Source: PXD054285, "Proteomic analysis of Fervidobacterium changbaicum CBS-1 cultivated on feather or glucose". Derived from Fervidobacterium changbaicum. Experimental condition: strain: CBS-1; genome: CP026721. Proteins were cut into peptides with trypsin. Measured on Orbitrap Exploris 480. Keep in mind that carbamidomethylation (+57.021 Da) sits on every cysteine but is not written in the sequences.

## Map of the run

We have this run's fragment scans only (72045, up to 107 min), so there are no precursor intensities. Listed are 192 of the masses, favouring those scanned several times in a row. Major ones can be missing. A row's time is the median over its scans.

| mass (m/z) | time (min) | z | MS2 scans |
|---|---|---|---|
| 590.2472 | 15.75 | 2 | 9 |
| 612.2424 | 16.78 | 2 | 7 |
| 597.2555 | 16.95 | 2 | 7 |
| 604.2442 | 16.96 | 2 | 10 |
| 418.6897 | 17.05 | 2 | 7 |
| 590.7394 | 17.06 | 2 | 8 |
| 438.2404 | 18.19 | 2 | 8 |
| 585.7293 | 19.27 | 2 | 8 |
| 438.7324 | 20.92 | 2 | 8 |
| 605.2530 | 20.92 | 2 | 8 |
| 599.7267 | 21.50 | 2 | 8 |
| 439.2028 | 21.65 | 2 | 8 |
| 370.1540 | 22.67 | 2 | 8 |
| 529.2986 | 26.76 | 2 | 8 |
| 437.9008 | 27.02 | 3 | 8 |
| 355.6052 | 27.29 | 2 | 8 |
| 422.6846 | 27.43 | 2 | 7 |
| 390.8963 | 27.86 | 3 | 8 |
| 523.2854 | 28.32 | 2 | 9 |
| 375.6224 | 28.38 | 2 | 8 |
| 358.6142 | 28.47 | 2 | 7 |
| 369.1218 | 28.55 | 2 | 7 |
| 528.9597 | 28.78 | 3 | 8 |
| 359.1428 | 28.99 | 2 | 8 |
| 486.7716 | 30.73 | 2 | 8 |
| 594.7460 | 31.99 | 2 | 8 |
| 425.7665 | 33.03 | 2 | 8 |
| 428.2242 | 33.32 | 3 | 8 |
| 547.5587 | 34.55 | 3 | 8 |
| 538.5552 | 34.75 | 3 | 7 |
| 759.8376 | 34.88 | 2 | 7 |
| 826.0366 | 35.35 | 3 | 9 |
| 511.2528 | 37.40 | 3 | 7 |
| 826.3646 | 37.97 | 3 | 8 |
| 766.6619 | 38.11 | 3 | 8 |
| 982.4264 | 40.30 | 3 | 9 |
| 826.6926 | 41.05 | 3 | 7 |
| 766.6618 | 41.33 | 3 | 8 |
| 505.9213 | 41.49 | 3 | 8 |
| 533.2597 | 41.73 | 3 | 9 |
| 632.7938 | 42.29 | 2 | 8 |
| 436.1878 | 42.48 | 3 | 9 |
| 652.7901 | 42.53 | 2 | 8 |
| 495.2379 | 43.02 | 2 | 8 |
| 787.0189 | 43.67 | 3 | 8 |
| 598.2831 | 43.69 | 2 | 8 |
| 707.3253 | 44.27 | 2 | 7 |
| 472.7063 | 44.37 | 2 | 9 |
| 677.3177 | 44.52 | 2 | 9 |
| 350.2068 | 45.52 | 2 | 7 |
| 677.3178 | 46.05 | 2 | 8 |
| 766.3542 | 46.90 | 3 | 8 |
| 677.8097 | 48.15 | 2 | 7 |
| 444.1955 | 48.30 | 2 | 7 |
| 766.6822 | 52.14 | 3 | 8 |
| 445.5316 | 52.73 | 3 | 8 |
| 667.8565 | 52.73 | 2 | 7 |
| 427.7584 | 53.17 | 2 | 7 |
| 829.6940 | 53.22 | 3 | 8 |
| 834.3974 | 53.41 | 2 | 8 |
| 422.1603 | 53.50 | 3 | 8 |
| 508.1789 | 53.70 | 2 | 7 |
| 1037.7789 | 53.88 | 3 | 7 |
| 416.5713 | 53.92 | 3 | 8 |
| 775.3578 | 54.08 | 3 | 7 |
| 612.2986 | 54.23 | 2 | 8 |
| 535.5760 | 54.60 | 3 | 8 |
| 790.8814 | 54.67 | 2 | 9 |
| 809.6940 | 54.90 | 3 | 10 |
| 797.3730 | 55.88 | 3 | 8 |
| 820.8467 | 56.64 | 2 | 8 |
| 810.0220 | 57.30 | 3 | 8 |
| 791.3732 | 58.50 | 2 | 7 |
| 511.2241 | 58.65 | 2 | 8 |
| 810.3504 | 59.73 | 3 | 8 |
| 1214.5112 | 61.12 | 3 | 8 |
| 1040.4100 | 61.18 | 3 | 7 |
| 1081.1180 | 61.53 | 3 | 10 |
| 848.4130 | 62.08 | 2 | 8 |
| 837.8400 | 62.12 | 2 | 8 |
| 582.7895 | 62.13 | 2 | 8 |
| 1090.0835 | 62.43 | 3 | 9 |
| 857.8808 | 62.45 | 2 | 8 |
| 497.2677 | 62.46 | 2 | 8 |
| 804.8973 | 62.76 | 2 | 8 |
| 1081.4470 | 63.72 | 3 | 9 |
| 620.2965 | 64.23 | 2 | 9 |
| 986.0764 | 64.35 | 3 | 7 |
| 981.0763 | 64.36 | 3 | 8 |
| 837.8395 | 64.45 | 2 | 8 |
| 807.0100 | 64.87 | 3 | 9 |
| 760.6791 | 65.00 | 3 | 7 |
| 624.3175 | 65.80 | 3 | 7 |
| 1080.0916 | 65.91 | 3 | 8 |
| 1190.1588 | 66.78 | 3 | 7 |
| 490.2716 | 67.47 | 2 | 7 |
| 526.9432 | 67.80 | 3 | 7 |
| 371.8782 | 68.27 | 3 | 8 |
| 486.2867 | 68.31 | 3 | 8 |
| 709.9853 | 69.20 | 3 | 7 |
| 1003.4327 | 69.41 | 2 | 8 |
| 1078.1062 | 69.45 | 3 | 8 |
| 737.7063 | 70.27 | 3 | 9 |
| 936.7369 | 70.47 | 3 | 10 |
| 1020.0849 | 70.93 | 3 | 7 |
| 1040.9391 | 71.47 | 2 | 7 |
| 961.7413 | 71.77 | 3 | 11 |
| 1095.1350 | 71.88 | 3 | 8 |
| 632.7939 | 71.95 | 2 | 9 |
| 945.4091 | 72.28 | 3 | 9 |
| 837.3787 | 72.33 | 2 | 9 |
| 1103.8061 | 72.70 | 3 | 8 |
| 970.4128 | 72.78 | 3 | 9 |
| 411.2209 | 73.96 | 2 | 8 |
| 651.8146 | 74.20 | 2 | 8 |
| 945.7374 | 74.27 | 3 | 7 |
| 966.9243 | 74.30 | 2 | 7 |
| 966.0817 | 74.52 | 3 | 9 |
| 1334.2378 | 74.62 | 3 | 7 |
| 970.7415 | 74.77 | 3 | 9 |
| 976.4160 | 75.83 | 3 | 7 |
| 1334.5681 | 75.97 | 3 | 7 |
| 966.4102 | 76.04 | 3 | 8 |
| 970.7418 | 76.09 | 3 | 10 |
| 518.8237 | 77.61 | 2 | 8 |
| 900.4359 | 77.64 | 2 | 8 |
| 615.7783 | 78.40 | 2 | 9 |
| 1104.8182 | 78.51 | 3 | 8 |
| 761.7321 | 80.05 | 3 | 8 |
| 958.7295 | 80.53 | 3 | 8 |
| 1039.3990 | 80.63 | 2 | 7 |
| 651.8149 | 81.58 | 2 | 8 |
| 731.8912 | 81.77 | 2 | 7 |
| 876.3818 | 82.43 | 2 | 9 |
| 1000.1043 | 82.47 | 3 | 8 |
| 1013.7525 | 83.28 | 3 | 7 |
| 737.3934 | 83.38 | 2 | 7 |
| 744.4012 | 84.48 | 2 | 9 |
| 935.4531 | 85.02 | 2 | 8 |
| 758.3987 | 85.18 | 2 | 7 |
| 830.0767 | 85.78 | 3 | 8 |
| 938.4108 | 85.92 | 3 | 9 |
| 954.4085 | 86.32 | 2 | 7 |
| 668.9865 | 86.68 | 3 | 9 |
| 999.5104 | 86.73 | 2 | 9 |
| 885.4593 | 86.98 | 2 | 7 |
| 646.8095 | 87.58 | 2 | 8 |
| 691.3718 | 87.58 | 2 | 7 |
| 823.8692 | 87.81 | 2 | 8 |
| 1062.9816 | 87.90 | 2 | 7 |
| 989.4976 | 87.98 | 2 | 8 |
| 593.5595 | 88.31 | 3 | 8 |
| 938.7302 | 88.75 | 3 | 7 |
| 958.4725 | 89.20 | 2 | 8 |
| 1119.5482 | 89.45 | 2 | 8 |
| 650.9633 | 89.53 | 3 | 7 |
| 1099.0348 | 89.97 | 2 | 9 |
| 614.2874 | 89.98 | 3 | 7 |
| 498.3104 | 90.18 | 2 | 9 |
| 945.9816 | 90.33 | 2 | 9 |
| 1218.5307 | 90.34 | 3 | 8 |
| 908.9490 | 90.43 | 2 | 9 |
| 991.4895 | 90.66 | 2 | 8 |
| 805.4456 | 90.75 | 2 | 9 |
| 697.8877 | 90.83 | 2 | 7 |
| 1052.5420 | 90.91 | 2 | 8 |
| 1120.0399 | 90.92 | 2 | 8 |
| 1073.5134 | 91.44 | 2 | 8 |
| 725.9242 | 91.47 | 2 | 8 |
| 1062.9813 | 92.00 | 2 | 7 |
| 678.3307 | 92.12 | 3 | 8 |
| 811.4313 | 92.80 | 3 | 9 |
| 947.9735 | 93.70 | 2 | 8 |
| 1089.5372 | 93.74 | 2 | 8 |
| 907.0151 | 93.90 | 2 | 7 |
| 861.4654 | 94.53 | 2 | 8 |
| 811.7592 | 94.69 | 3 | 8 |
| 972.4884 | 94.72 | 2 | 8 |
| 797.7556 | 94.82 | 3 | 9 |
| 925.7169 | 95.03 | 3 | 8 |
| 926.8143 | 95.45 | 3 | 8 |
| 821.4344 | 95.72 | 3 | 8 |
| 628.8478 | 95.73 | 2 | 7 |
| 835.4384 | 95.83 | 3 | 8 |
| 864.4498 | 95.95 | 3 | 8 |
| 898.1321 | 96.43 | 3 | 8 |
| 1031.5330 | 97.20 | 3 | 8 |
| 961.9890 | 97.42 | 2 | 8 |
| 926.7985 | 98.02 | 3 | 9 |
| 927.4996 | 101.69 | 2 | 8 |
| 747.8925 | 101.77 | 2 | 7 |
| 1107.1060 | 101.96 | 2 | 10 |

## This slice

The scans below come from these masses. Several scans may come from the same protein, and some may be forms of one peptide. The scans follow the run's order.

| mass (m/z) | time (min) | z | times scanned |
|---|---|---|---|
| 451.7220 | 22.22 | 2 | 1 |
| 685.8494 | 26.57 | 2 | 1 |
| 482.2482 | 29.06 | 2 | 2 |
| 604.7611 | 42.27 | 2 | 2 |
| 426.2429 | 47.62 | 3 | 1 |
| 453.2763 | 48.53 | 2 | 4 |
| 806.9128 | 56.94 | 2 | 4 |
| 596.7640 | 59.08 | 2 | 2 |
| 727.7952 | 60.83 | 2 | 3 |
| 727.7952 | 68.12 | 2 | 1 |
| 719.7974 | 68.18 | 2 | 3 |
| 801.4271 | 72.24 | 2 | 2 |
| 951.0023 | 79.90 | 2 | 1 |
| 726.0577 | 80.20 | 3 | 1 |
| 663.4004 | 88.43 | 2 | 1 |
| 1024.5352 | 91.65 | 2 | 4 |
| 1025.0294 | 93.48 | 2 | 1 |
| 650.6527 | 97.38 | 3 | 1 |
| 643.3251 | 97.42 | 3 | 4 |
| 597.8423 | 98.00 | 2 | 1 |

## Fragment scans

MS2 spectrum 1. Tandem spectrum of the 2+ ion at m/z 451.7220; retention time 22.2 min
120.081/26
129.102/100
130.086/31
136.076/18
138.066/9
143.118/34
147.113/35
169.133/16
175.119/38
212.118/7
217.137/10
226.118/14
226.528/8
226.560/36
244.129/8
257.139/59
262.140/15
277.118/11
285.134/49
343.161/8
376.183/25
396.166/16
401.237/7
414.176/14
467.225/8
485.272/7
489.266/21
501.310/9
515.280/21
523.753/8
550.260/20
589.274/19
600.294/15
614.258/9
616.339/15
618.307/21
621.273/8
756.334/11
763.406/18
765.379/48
Assignment: HFIDQDK
P(correct): 0.40
Competing matches: HFIDDQK [0.30]; anything else [0.30]
The order of two neighbouring residues is in doubt.
Interpreted peaks (best match): 120.081 -> imm(F), 129.102 -> y1-H2O, 130.086 -> y1-NH3, 147.113 -> y1, 244.129 -> y2-H2O, 257.139 -> a2, 262.140 -> y2, 285.134 -> b2, 376.183 -> internal FID, 600.294 -> y5-H2O, 618.307 -> y5, 756.334 -> b6, 765.379 -> y6

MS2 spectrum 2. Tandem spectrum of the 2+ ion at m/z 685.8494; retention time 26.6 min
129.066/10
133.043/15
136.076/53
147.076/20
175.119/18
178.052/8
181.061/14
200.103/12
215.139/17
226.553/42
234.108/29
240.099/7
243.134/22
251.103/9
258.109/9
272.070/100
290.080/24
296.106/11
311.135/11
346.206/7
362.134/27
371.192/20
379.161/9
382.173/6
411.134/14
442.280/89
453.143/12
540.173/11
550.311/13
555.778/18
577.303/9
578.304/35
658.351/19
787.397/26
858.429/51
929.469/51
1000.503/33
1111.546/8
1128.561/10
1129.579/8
Assignment: IEQAAAETDPAVR
P(correct): 0.99
Competing matches: none in contention
Source protein: ABC transporter substrate-binding protein (CBS1_09695, A0ABX5QTY2)
Interpreted peaks: 175.119 -> y1, 200.103 -> internal QA, 215.139 -> a2, 240.099 -> internal EQ-H2O, 243.134 -> b2, 258.109 -> internal EQ, 371.192 -> b3, 442.280 -> y4, 555.778 -> y11-H2O^2+, 658.351 -> y6, 787.397 -> y7, 858.429 -> y8, 929.469 -> y9, 1000.503 -> y10, 1111.546 -> y11-NH3, 1128.561 -> y11

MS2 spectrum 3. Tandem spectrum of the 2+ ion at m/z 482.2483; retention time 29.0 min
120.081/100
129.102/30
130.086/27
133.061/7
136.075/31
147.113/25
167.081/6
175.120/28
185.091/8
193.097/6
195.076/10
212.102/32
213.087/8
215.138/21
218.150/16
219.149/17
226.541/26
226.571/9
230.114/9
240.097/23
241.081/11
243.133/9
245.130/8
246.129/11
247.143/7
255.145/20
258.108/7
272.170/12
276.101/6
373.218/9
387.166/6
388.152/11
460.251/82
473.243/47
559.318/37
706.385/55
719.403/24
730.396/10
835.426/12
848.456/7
Assignment: QEFVSTPR
P(correct): 0.99
Competing matches: none in contention
Source protein: ABC transporter substrate-binding protein (CBS1_09695, A0ABX5QTY2)
Interpreted peaks: 120.081 -> imm(F), 175.120 -> y1, 219.149 -> internal FV-CO, 230.114 -> a2, 240.097 -> b2-H2O, 241.081 -> b2-NH3, 247.143 -> internal FV, 255.145 -> y2-NH3, 258.108 -> b2, 272.170 -> y2, 373.218 -> y3, 387.166 -> b3-H2O, 388.152 -> b3-NH3, 460.251 -> y4, 473.243 -> p-H2O^2+, 559.318 -> y5, 706.385 -> y6, 835.426 -> y7

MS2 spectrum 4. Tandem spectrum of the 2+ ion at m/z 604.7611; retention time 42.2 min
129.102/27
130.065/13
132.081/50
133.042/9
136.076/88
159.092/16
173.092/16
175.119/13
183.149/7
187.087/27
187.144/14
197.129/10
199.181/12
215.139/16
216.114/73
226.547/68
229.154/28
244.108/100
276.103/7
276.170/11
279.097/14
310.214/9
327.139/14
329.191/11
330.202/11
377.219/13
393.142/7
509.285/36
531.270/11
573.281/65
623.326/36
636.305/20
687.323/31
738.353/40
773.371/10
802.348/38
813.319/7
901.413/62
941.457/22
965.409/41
Assignment: GWYDNPM[+15.9949]RPG
P(correct): 0.99
Competing matches: none in contention
Source protein: ABC transporter substrate-binding protein (CBS1_09695, A0ABX5QTY2)
Interpreted peaks: 136.076 -> imm(Y), 159.092 -> imm(W), 173.092 -> y2, 216.114 -> a2, 244.108 -> b2, 279.097 -> internal YD, 329.191 -> y3, 393.142 -> internal YDN, 509.285 -> y5-CH4SO, 573.281 -> y5, 623.326 -> y6-CH4SO, 687.323 -> y6, 738.353 -> y7-CH4SO, 802.348 -> y7, 901.413 -> y8-CH4SO, 965.409 -> y8

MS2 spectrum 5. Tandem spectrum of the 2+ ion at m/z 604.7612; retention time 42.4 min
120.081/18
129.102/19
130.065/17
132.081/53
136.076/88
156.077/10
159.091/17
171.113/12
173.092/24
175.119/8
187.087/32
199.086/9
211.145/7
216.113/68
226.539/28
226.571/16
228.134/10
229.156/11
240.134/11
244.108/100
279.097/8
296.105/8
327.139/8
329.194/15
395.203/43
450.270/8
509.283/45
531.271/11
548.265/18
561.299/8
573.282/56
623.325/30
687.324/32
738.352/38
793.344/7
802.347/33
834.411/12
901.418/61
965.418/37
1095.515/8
The same precursor as scan 4 and at about the same time. The peaks in common include that scan's b2, y2, y3, y5, y6, y7 and y8.
Assignment: GWYDNPM[+15.9949]RPG
P(correct): 0.99
Competing matches: none in contention
Source protein: ABC transporter substrate-binding protein (CBS1_09695, A0ABX5QTY2)
Interpreted peaks: 136.076 -> imm(Y), 159.091 -> imm(W), 173.092 -> y2, 216.113 -> a2, 244.108 -> b2, 279.097 -> internal YD, 329.194 -> y3, 509.283 -> y5-CH4SO, 573.282 -> y5, 623.325 -> y6-CH4SO, 687.324 -> y6, 738.352 -> y7-CH4SO, 802.347 -> y7, 901.418 -> y8-CH4SO, 965.418 -> y8

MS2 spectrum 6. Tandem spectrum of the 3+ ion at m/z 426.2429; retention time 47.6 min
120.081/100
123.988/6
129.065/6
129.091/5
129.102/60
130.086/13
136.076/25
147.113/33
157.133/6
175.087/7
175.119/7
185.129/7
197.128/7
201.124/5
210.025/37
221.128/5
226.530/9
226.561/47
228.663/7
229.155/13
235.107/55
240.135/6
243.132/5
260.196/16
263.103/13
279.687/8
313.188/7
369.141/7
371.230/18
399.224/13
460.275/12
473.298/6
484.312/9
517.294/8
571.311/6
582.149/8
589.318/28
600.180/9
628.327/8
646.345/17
Assignment: IKEIFEEQLK
P(correct): 0.99
Competing matches: none in contention
Source protein: Alpha/beta hydrolase (CBS1_03615, A0ABX5QRG4)
Interpreted peaks: 120.081 -> imm(F), 129.102 -> y1-H2O, 130.086 -> y1-NH3, 147.113 -> y1, 260.196 -> y2, 371.230 -> b3, 484.312 -> b4, 517.294 -> y4, 628.327 -> y5-H2O, 646.345 -> y5

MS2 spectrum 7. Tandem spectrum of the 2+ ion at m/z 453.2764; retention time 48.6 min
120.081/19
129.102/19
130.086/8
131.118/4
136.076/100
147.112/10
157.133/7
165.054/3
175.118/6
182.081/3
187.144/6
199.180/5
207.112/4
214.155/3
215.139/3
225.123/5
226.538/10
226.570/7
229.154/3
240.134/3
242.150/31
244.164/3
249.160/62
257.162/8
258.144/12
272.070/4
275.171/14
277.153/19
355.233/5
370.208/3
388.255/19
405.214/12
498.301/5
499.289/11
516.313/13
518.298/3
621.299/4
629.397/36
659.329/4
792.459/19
Assignment: LYIQIQK
P(correct): 0.99
Competing matches: none in contention
Source protein: ABC transporter substrate-binding protein (CBS1_09695, A0ABX5QTY2)
Interpreted peaks: 129.102 -> y1-H2O, 130.086 -> y1-NH3, 136.076 -> imm(Y), 147.112 -> y1, 214.155 -> internal IQ-CO, 242.150 -> internal IQ, 249.160 -> a2, 257.162 -> y2-H2O, 258.144 -> y2-NH3, 275.171 -> y2, 277.153 -> b2, 355.233 -> internal IQI, 370.208 -> internal QIQ, 388.255 -> y3, 405.214 -> internal YIQ, 498.301 -> y4-H2O, 499.289 -> y4-NH3, 516.313 -> y4, 518.298 -> b4, 629.397 -> y5, 792.459 -> y6

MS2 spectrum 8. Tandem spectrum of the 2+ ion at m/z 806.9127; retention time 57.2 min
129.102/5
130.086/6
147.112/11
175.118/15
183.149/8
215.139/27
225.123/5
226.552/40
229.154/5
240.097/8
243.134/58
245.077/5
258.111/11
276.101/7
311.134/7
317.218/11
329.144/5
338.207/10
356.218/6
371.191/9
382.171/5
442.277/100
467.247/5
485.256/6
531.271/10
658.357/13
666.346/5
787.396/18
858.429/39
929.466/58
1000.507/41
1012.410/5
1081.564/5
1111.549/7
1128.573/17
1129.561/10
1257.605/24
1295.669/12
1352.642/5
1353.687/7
Compared with scan 2, this peptide measures about 242.13 Da heavier. Recurring here: scan 2's y1, y4, y6, y7, y8, y9, y10 and y11. Moved by the same mass: scan 2's b2 to 485.256 (b4 here).
Assignment: ELIEQAAAETDPAVR
P(correct): 0.99
Competing matches: none in contention
Source protein: ABC transporter substrate-binding protein (CBS1_09695, A0ABX5QTY2)
Interpreted peaks: 175.118 -> y1, 215.139 -> a2, 225.123 -> b2-H2O, 243.134 -> b2, 311.134 -> internal EQA-H2O, 329.144 -> internal EQA, 338.207 -> b3-H2O, 356.218 -> b3, 371.191 -> internal IEQ, 442.277 -> y4, 467.247 -> b4-H2O, 485.256 -> b4, 658.357 -> y6, 666.346 -> b6-H2O, 787.396 -> y7, 858.429 -> y8, 929.466 -> y9, 1000.507 -> y10, 1111.549 -> y11-NH3, 1128.573 -> y11, 1257.605 -> y12

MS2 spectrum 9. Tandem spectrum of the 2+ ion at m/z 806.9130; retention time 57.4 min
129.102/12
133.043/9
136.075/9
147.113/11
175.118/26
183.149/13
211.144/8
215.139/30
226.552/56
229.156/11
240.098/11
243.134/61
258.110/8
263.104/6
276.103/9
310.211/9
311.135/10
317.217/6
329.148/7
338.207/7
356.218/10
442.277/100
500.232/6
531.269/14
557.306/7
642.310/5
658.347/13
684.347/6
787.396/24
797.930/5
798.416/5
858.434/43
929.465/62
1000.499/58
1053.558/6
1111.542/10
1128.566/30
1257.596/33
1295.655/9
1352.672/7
Same precursor as scan 8 and at about the same time. Recurring here: scan 8's y4, y6, y7, y8, y9, y10, y11 and y12.
Assignment: ELIEQAAAETDPAVR
P(correct): 0.99
Competing matches: none in contention
Source protein: ABC transporter substrate-binding protein (CBS1_09695, A0ABX5QTY2)
Interpreted peaks: 175.118 -> y1, 215.139 -> a2, 240.098 -> internal EQ-H2O, 243.134 -> b2, 258.110 -> internal EQ, 338.207 -> b3-H2O, 356.218 -> b3, 442.277 -> y4, 557.306 -> y5, 658.347 -> y6, 684.347 -> b6, 787.396 -> y7, 858.434 -> y8, 929.465 -> y9, 1000.499 -> y10, 1111.542 -> y11-NH3, 1128.566 -> y11, 1257.596 -> y12, 1352.672 -> y13-H2O

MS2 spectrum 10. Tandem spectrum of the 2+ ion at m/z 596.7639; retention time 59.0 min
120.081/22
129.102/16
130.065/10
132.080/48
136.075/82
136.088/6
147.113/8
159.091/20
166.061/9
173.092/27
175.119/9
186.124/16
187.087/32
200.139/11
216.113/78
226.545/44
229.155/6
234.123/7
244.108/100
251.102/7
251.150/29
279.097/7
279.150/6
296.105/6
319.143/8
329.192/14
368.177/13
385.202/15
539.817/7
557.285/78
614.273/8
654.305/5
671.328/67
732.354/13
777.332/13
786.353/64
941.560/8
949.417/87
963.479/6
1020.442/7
Relative to scan 4, the neutral mass is about 15.99 Da lighter. The peaks in common include scan 4's b2, y2 and y3. Moved by the same mass: scan 4's y5 to 557.285, y6 to 671.328, y7 to 786.353, y8 to 949.417.
Assignment: GWYDNPMRPG
P(correct): 0.99
Competing matches: none in contention
Source protein: ABC transporter substrate-binding protein (CBS1_09695, A0ABX5QTY2)
Interpreted peaks: 136.075 -> imm(Y), 159.091 -> imm(W), 173.092 -> y2, 216.113 -> a2, 244.108 -> b2, 251.102 -> internal YD-CO, 279.097 -> internal YD, 329.192 -> y3, 385.202 -> internal PMR, 557.285 -> y5, 654.305 -> y6-NH3, 671.328 -> y6, 786.353 -> y7, 949.417 -> y8, 1020.442 -> b8

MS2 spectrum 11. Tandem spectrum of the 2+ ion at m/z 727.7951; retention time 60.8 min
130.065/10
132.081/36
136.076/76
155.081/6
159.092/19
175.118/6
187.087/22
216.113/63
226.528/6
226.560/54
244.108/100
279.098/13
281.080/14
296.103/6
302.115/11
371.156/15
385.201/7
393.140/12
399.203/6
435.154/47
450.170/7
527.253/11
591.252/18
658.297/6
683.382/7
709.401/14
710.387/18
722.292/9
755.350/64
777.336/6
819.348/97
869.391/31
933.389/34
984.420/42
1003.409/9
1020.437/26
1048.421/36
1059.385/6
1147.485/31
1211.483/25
Against scan 5, this peptide measures about 246.07 Da heavier. Recurring here: that scan's b2. Shifted by that mass: scan 5's y5 to 819.348 (y7 here), y6 to 933.389 (y8 here), y7 to 1048.421 (y9 here), y8 to 1211.483 (y10 here).
Assignment: GWYDNPMRPGM[+15.9949]D
P(correct): 0.99
Competing matches: none in contention
Source protein: ABC transporter substrate-binding protein (CBS1_09695, A0ABX5QTY2)
Interpreted peaks: 136.076 -> imm(Y), 155.081 -> internal PG, 159.092 -> imm(W), 216.113 -> a2, 244.108 -> b2, 279.098 -> internal YD, 281.080 -> y2, 302.115 -> internal PGM[+15.9949], 371.156 -> y4-CH4SO, 385.201 -> internal PMR, 393.140 -> internal YDN, 435.154 -> y4, 527.253 -> y5-CH4SO, 591.252 -> y5, 658.297 -> y6-CH4SO, 722.292 -> y6, 755.350 -> y7-CH4SO, 819.348 -> y7, 869.391 -> y8-CH4SO, 933.389 -> y8, 984.420 -> y9-CH4SO, 1003.409 -> b8-NH3, 1020.437 -> b8, 1048.421 -> y9, 1147.485 -> y10-CH4SO, 1211.483 -> y10

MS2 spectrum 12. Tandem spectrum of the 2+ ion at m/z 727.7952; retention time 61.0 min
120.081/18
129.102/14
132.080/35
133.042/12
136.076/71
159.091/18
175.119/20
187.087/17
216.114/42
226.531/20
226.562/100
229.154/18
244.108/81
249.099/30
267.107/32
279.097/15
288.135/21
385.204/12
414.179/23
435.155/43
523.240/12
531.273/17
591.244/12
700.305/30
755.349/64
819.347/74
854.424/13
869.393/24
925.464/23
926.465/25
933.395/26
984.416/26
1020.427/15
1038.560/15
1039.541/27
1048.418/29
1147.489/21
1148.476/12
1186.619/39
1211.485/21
The same precursor as scan 11 and at about the same time. The peaks in common include that scan's b2, b8, y4, y5, y7, y8, y9 and y10.
Assignment: GWYDNPMRPGM[+15.9949]D
P(correct): 0.98
Competing matches: none in contention
Source protein: ABC transporter substrate-binding protein (CBS1_09695, A0ABX5QTY2)
Interpreted peaks: 136.076 -> imm(Y), 159.091 -> imm(W), 216.114 -> a2, 244.108 -> b2, 385.204 -> internal PMR, 435.155 -> y4, 591.244 -> y5, 755.349 -> y7-CH4SO, 819.347 -> y7, 869.393 -> y8-CH4SO, 933.395 -> y8, 984.416 -> y9-CH4SO, 1020.427 -> b8, 1048.418 -> y9, 1147.489 -> y10-CH4SO, 1211.485 -> y10

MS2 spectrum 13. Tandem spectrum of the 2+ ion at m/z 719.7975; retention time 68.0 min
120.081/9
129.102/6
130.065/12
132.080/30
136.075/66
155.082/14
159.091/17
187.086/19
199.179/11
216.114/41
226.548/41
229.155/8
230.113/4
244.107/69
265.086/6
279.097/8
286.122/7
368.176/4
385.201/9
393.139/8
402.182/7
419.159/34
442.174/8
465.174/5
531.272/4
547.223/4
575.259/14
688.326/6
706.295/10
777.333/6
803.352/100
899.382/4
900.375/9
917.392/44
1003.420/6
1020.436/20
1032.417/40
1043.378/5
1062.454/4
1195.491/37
Relative to scan 11, the neutral mass is about 16.00 Da lighter. The peaks in common include that scan's b2 and b8. Shifted by that mass: scan 11's y2 to 265.086, y4 to 419.159, y5 to 575.259, y6 to 706.295, y7 to 803.352.
Assignment: GWYDNPMRPGMD
P(correct): 0.99
Competing matches: none in contention
Source protein: ABC transporter substrate-binding protein (CBS1_09695, A0ABX5QTY2)
Interpreted peaks: 136.075 -> imm(Y), 155.082 -> internal PG, 159.091 -> imm(W), 216.114 -> a2, 244.107 -> b2, 265.086 -> y2, 279.097 -> internal YD, 286.122 -> internal PGM, 385.201 -> internal PMR, 393.139 -> internal YDN, 402.182 -> y7^2+, 419.159 -> y4, 465.174 -> internal WYD, 575.259 -> y5, 706.295 -> y6, 803.352 -> y7, 899.382 -> y8-H2O, 900.375 -> y8-NH3, 917.392 -> y8, 1003.420 -> b8-NH3, 1020.436 -> b8, 1032.417 -> y9, 1195.491 -> y10

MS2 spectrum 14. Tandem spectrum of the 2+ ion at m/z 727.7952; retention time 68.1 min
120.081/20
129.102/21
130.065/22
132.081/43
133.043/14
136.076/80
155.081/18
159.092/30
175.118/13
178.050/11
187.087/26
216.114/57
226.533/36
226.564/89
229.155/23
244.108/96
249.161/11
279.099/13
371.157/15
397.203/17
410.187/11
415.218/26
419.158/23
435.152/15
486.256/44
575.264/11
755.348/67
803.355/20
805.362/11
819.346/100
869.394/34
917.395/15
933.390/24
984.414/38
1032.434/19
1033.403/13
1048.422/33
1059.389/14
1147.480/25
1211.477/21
The same precursor as scan 12, but 7 min later. A modification may sit on another residue here, which would move the fragments between the two sites. Recurring here: scan 12's b2, y7, y8, y9 and y10.
Assignment: GWYDNPM[+15.9949]RPGMD
P(correct): 0.85
Competing matches: GWYDNPMRPGM[+15.9949]D [0.10]
The site of the modification is ambiguous.
Source protein: ABC transporter substrate-binding protein (CBS1_09695, A0ABX5QTY2)
Interpreted peaks (best match): 136.076 -> imm(Y), 159.092 -> imm(W), 216.114 -> a2, 244.108 -> b2, 419.158 -> y4, 575.264 -> y5, 755.348 -> y7-CH4SO, 819.346 -> y7, 869.394 -> y8-CH4SO, 933.390 -> y8, 984.414 -> y9-CH4SO, 1048.422 -> y9, 1147.480 -> y10-CH4SO, 1211.477 -> y10

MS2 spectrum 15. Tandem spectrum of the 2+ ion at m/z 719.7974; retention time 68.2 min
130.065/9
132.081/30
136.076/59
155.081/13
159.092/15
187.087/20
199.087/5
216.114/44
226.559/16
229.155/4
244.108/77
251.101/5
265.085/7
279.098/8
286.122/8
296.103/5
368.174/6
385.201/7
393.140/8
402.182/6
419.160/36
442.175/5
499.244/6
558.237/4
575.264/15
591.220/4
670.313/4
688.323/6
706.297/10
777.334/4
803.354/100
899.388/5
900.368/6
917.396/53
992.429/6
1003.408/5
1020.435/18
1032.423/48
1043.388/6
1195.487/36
The same precursor as scan 13 and at about the same time. Recurring here: scan 13's y4, y5, y6, y7, y7^2+, y8, y9 and y10.
Assignment: GWYDNPMRPGMD
P(correct): 0.99
Competing matches: none in contention
Source protein: ABC transporter substrate-binding protein (CBS1_09695, A0ABX5QTY2)
Interpreted peaks: 136.076 -> imm(Y), 155.081 -> internal PG, 159.092 -> imm(W), 216.114 -> a2, 244.108 -> b2, 251.101 -> internal YD-CO, 265.085 -> y2, 279.098 -> internal YD, 286.122 -> internal PGM, 385.201 -> internal PMR, 393.140 -> internal YDN, 402.182 -> y7^2+, 419.160 -> y4, 499.244 -> internal NPMR, 558.237 -> y5-NH3, 575.264 -> y5, 670.313 -> internal PMRPGM, 706.297 -> y6, 803.354 -> y7, 899.388 -> y8-H2O, 900.368 -> y8-NH3, 917.396 -> y8, 1003.408 -> b8-NH3, 1020.435 -> b8, 1032.423 -> y9, 1195.487 -> y10

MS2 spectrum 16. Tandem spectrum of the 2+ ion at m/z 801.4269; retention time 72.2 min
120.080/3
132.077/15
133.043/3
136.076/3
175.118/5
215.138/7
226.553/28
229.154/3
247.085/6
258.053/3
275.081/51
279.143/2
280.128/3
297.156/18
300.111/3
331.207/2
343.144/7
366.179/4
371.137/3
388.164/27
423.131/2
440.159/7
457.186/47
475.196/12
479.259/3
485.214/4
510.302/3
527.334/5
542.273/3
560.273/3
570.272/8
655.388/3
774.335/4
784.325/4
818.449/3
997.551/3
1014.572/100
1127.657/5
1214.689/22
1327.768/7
Assignment: NCISIPVYQPVGVR
P(correct): 0.99
Competing matches: none in contention
Source protein: ABC transporter substrate-binding protein (CBS1_09695, A0ABX5QTY2)
Interpreted peaks: 133.043 -> imm(C(cam)), 136.076 -> imm(Y), 175.118 -> y1, 247.085 -> a2, 258.053 -> b2-NH3, 275.081 -> b2, 331.207 -> y3, 371.137 -> b3-NH3, 388.164 -> b3, 457.186 -> b4-H2O, 475.196 -> b4, 510.302 -> y5-NH3, 527.334 -> y5, 570.272 -> b5-H2O, 655.388 -> y6, 818.449 -> y7, 997.551 -> y9-NH3, 1014.572 -> y9, 1127.657 -> y10, 1214.689 -> y11, 1327.768 -> y12

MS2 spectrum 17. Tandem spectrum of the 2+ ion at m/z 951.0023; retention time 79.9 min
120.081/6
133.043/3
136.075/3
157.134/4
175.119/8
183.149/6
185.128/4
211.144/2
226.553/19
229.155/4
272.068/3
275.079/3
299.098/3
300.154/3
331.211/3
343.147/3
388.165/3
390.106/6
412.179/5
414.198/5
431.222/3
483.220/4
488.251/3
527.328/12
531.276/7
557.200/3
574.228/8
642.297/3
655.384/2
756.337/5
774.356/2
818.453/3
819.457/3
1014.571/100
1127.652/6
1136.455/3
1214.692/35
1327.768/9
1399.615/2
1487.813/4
Relative to scan 16, this peptide measures about 299.15 Da heavier. Recurring here: scan 16's y3, y5, y6, y7, y9, y10, y11 and y12. Shifted by that mass: scan 16's b2 to 574.228 (b5 here).
Assignment: AIDNCISIPVYQPVGVR
P(correct): 0.99
Competing matches: none in contention
Source protein: ABC transporter substrate-binding protein (CBS1_09695, A0ABX5QTY2)
Interpreted peaks: 133.043 -> imm(C(cam)), 136.075 -> imm(Y), 157.134 -> a2, 175.119 -> y1, 183.149 -> internal IP-CO, 185.128 -> b2, 211.144 -> internal IP, 275.079 -> internal NC, 300.154 -> b3, 331.211 -> y3, 388.165 -> internal NCI, 390.106 -> internal DNC, 414.198 -> b4, 488.251 -> internal PVYQ, 527.328 -> y5, 557.200 -> b5-NH3, 574.228 -> b5, 655.384 -> y6, 756.337 -> b7-H2O, 818.453 -> y7, 1014.571 -> y9, 1127.652 -> y10, 1214.692 -> y11, 1327.768 -> y12, 1487.813 -> y13

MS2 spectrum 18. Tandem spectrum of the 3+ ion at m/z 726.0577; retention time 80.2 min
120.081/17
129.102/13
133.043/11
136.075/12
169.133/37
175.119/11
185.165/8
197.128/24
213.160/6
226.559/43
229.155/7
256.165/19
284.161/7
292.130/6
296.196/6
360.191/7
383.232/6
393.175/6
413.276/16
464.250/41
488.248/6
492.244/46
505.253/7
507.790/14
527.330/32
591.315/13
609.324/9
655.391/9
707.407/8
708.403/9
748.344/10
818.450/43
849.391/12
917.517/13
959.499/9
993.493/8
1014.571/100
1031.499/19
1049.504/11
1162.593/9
Relative to scan 17, this peptide measures about 275.16 Da heavier. The peaks in common include scan 17's y1, y5, y6, y7 and y9. Shifted by that mass: scan 17's b5 to 849.391 (b7 here).
Assignment: KFAIDNCISIPVYQPVGVR
P(correct): 0.90
Competing matches: none in contention
Source protein: ABC transporter substrate-binding protein (CBS1_09695, A0ABX5QTY2)
Interpreted peaks: 120.081 -> imm(F), 133.043 -> imm(C(cam)), 136.075 -> imm(Y), 169.133 -> internal PV-CO, 175.119 -> y1, 197.128 -> internal PV, 256.165 -> internal VGV, 292.130 -> internal YQ, 360.191 -> internal PVY, 488.248 -> internal PVYQ, 507.790 -> y9^2+, 527.330 -> y5, 655.391 -> y6, 818.450 -> y7, 849.391 -> b7, 917.517 -> y8, 1014.571 -> y9, 1031.499 -> b9-H2O, 1049.504 -> b9, 1162.593 -> b10

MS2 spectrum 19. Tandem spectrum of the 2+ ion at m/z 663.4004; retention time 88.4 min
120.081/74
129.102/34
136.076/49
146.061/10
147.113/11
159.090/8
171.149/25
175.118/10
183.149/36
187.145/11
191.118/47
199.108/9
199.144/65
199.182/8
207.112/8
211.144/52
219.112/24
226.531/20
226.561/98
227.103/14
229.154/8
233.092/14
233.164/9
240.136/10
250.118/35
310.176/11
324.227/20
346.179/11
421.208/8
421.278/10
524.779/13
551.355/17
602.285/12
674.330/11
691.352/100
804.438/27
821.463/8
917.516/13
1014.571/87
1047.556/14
Assignment: VVLPILPGNFTR
P(correct): 0.95
Competing matches: none in contention
Source protein: Alpha/beta hydrolase (CBS1_03615, A0ABX5QRG4)
Interpreted peaks: 120.081 -> imm(F), 171.149 -> a2, 175.118 -> y1, 183.149 -> internal LP-CO, 199.144 -> b2, 211.144 -> internal LP, 324.227 -> internal LPI, 346.179 -> y6^2+, 421.278 -> internal PILP, 674.330 -> y6-NH3, 691.352 -> y6, 804.438 -> y7, 917.516 -> y8, 1014.571 -> y9

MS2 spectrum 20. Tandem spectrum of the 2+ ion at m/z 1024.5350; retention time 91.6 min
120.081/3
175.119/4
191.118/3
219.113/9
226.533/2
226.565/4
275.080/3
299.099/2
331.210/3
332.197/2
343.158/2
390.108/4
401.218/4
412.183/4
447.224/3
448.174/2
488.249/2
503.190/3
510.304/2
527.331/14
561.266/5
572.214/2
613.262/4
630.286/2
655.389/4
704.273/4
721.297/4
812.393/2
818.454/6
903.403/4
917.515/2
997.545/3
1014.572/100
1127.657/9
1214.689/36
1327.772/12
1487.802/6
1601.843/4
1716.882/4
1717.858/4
Relative to scan 18, this peptide measures about 128.10 Da lighter. Recurring here: that scan's y1, y5, y6, y7, y8 and y9. Moved by the same mass: scan 18's b7 to 721.297 (b6 here).
Assignment: FAIDNCISIPVYQPVGVR
P(correct): 0.99
Competing matches: none in contention
Source protein: ABC transporter substrate-binding protein (CBS1_09695, A0ABX5QTY2)
Interpreted peaks: 120.081 -> imm(F), 175.119 -> y1, 191.118 -> a2, 219.113 -> b2, 275.080 -> internal NC, 331.210 -> y3, 332.197 -> b3, 390.108 -> internal DNC, 447.224 -> b4, 488.249 -> internal PVYQ, 503.190 -> internal IDNC, 510.304 -> y5-NH3, 527.331 -> y5, 561.266 -> b5, 655.389 -> y6, 704.273 -> b6-NH3, 721.297 -> b6, 818.454 -> y7, 903.403 -> b8-H2O, 917.515 -> y8, 997.545 -> y9-NH3, 1014.572 -> y9, 1127.657 -> y10, 1214.689 -> y11, 1327.772 -> y12, 1487.802 -> y13, 1601.843 -> y14, 1716.882 -> y15, 1717.858 -> b15

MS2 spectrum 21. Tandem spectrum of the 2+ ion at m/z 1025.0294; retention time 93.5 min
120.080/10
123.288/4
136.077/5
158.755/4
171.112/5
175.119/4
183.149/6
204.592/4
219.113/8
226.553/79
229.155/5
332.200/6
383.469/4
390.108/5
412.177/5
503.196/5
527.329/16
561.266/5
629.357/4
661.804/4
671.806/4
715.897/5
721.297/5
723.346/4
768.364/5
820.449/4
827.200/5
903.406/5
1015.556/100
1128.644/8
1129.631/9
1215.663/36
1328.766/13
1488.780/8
Against scan 20, the neutral mass is about 0.99 Da heavier. The peaks in common include scan 20's b2, b3, b5, b6, y1 and y5. Shifted by that mass: that scan's y9 to 1015.556, y10 to 1128.644, y11 to 1215.663, y12 to 1328.766, y13 to 1488.780.
Assignment: FAIDNCISIPVYQ[+0.9840]PVGVR
P(correct): 0.95
Competing matches: none in contention
Source protein: ABC transporter substrate-binding protein (CBS1_09695, A0ABX5QTY2)
Interpreted peaks: 120.080 -> imm(F), 136.077 -> imm(Y), 175.119 -> y1, 219.113 -> b2, 332.200 -> b3, 390.108 -> internal DNC, 527.329 -> y5, 561.266 -> b5, 721.297 -> b6, 903.406 -> b8-H2O, 1015.556 -> y9, 1128.644 -> y10, 1215.663 -> y11, 1328.766 -> y12, 1488.780 -> y13

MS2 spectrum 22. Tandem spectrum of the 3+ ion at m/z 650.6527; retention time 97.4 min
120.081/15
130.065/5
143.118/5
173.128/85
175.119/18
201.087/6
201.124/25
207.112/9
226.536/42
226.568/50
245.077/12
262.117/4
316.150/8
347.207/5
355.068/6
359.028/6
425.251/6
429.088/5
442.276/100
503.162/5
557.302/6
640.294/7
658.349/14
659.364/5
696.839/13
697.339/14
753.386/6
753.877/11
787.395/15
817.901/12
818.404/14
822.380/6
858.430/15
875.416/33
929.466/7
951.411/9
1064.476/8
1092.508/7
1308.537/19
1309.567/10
Relative to scan 9, this peptide measures about 337.12 Da heavier. The peaks in common include that scan's y1, y4, y5, y6, y7, y8 and y9.
Assignment: SLDELIEQAAAETDPAVR and a sodium ion in place of a proton (+21.982 Da), position not fixed by the fragments
P(correct): 0.90
Competing matches: none in contention
Source protein: ABC transporter substrate-binding protein (CBS1_09695, A0ABX5QTY2)
Interpreted peaks: 173.128 -> a2, 175.119 -> y1, 201.087 -> internal AE, 201.124 -> b2, 245.077 -> internal DE, 316.150 -> b3, 425.251 -> y4-NH3, 442.276 -> y4, 557.302 -> y5, 640.294 -> y12^2+, 658.349 -> y6, 696.839 -> y13^2+, 697.339 -> y13^2+ iso1, 753.386 -> y14^2+, 787.395 -> y7, 817.901 -> y15^2+, 818.404 -> y15^2+ iso1, 822.380 -> b7, 858.430 -> y8, 875.416 -> y16^2+, 929.466 -> y9, 1092.508 -> b10

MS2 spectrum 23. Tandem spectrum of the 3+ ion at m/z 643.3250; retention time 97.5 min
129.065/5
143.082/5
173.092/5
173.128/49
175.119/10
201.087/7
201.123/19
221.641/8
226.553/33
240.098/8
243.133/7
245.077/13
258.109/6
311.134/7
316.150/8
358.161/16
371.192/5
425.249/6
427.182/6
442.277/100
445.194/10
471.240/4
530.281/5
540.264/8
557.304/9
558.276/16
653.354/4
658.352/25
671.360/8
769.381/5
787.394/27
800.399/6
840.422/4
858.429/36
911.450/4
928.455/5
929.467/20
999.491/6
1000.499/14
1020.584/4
Compared with scan 22, the neutral mass is about 21.98 Da lighter. Shared peaks include that scan's b3, y1, y4, y5, y6, y7, y8 and y9. Moved by the same mass: scan 22's b7 to 800.399.
Assignment: SLDELIEQAAAETDPAVR
P(correct): 0.99
Competing matches: none in contention
Source protein: ABC transporter substrate-binding protein (CBS1_09695, A0ABX5QTY2)
Interpreted peaks: 143.082 -> internal AA, 173.092 -> internal AE-CO, 173.128 -> a2, 175.119 -> y1, 201.087 -> internal AE, 201.123 -> b2, 221.641 -> y4^2+, 240.098 -> internal EQ-H2O, 243.133 -> internal EL, 245.077 -> internal DE, 258.109 -> internal EQ, 316.150 -> b3, 358.161 -> internal LDE, 371.192 -> internal IEQ, 425.249 -> y4-NH3, 427.182 -> b4-H2O, 442.277 -> y4, 445.194 -> b4, 530.281 -> a5, 540.264 -> b5-H2O, 557.304 -> y5, 558.276 -> b5, 653.354 -> b6-H2O, 658.352 -> y6, 671.360 -> b6, 769.381 -> y7-H2O, 787.394 -> y7, 800.399 -> b7, 840.422 -> y8-H2O, 858.429 -> y8, 928.455 -> b8, 929.467 -> y9, 999.491 -> b9, 1000.499 -> y10

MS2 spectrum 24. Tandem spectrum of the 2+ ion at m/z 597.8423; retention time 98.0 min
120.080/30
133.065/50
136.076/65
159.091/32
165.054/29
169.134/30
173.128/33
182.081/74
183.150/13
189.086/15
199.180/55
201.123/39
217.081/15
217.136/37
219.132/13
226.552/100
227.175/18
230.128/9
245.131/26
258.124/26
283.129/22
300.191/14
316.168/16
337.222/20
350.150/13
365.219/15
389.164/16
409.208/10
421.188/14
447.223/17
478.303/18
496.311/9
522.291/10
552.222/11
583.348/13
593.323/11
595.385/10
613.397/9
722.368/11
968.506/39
Assignment: IIFVEALFDK
P(correct): 0.99
Competing matches: none in contention
Source protein: Alpha/beta hydrolase (CBS1_03615, A0ABX5QRG4)
Interpreted peaks: 120.080 -> imm(F), 199.180 -> a2, 227.175 -> b2, 409.208 -> y3, 522.291 -> y4, 593.323 -> y5, 722.368 -> y6, 968.506 -> y8

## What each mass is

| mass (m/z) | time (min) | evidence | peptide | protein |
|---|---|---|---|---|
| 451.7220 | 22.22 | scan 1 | HFIDQDK (only a guess) | - |
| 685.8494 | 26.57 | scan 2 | IEQAAAETDPAVR | ABC transporter substrate-binding protein (A0ABX5QTY2) |
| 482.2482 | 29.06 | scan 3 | QEFVSTPR | ABC transporter substrate-binding protein (A0ABX5QTY2) |
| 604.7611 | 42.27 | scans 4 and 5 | GWYDNPM[+15.9949]RPG | ABC transporter substrate-binding protein (A0ABX5QTY2) |
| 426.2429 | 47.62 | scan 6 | IKEIFEEQLK | Alpha/beta hydrolase (A0ABX5QRG4) |
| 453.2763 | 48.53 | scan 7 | LYIQIQK | ABC transporter substrate-binding protein (A0ABX5QTY2) |
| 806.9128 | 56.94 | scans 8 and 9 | ELIEQAAAETDPAVR | ABC transporter substrate-binding protein (A0ABX5QTY2) |
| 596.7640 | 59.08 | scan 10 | GWYDNPMRPG | ABC transporter substrate-binding protein (A0ABX5QTY2) |
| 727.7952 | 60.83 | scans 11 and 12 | GWYDNPMRPGM[+15.9949]D | ABC transporter substrate-binding protein (A0ABX5QTY2) |
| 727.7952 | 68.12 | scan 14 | GWYDNPM[+15.9949]RPGMD (site uncertain) | ABC transporter substrate-binding protein (A0ABX5QTY2) |
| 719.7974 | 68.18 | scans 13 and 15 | GWYDNPMRPGMD | ABC transporter substrate-binding protein (A0ABX5QTY2) |
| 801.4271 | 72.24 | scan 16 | NCISIPVYQPVGVR | ABC transporter substrate-binding protein (A0ABX5QTY2) |
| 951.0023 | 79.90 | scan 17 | AIDNCISIPVYQPVGVR | ABC transporter substrate-binding protein (A0ABX5QTY2) |
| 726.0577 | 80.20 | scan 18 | KFAIDNCISIPVYQPVGVR | ABC transporter substrate-binding protein (A0ABX5QTY2) |
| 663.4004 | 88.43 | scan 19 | VVLPILPGNFTR | Alpha/beta hydrolase (A0ABX5QRG4) |
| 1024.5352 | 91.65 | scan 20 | FAIDNCISIPVYQPVGVR | ABC transporter substrate-binding protein (A0ABX5QTY2) |
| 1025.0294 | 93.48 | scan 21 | FAIDNCISIPVYQ[+0.9840]PVGVR | ABC transporter substrate-binding protein (A0ABX5QTY2) |
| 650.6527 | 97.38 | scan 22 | SLDELIEQAAAETDPAVR plus a sodium ion in place of a proton (+21.982 Da), site not determined | ABC transporter substrate-binding protein (A0ABX5QTY2) |
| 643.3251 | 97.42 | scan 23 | SLDELIEQAAAETDPAVR | ABC transporter substrate-binding protein (A0ABX5QTY2) |
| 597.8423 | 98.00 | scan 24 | IIFVEALFDK | Alpha/beta hydrolase (A0ABX5QRG4) |

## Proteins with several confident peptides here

- Scans 2, 3, 4, 5, 7, 8, 9, 10, 11, 12, 13, 14, 15, 16, 17, 18, 20, 21, 22 and 23: 11 peptides of ABC transporter substrate-binding protein (CBS1_09695, A0ABX5QTY2). These scans cover residues 531-538, 545-562, 565-589 and 597-608 of its 616 residues.
- Scans 6, 19 and 24: 3 peptides of Alpha/beta hydrolase (CBS1_03615, A0ABX5QRG4). These scans cover residues 88-99, 220-229 and 265-274 of its 339 residues.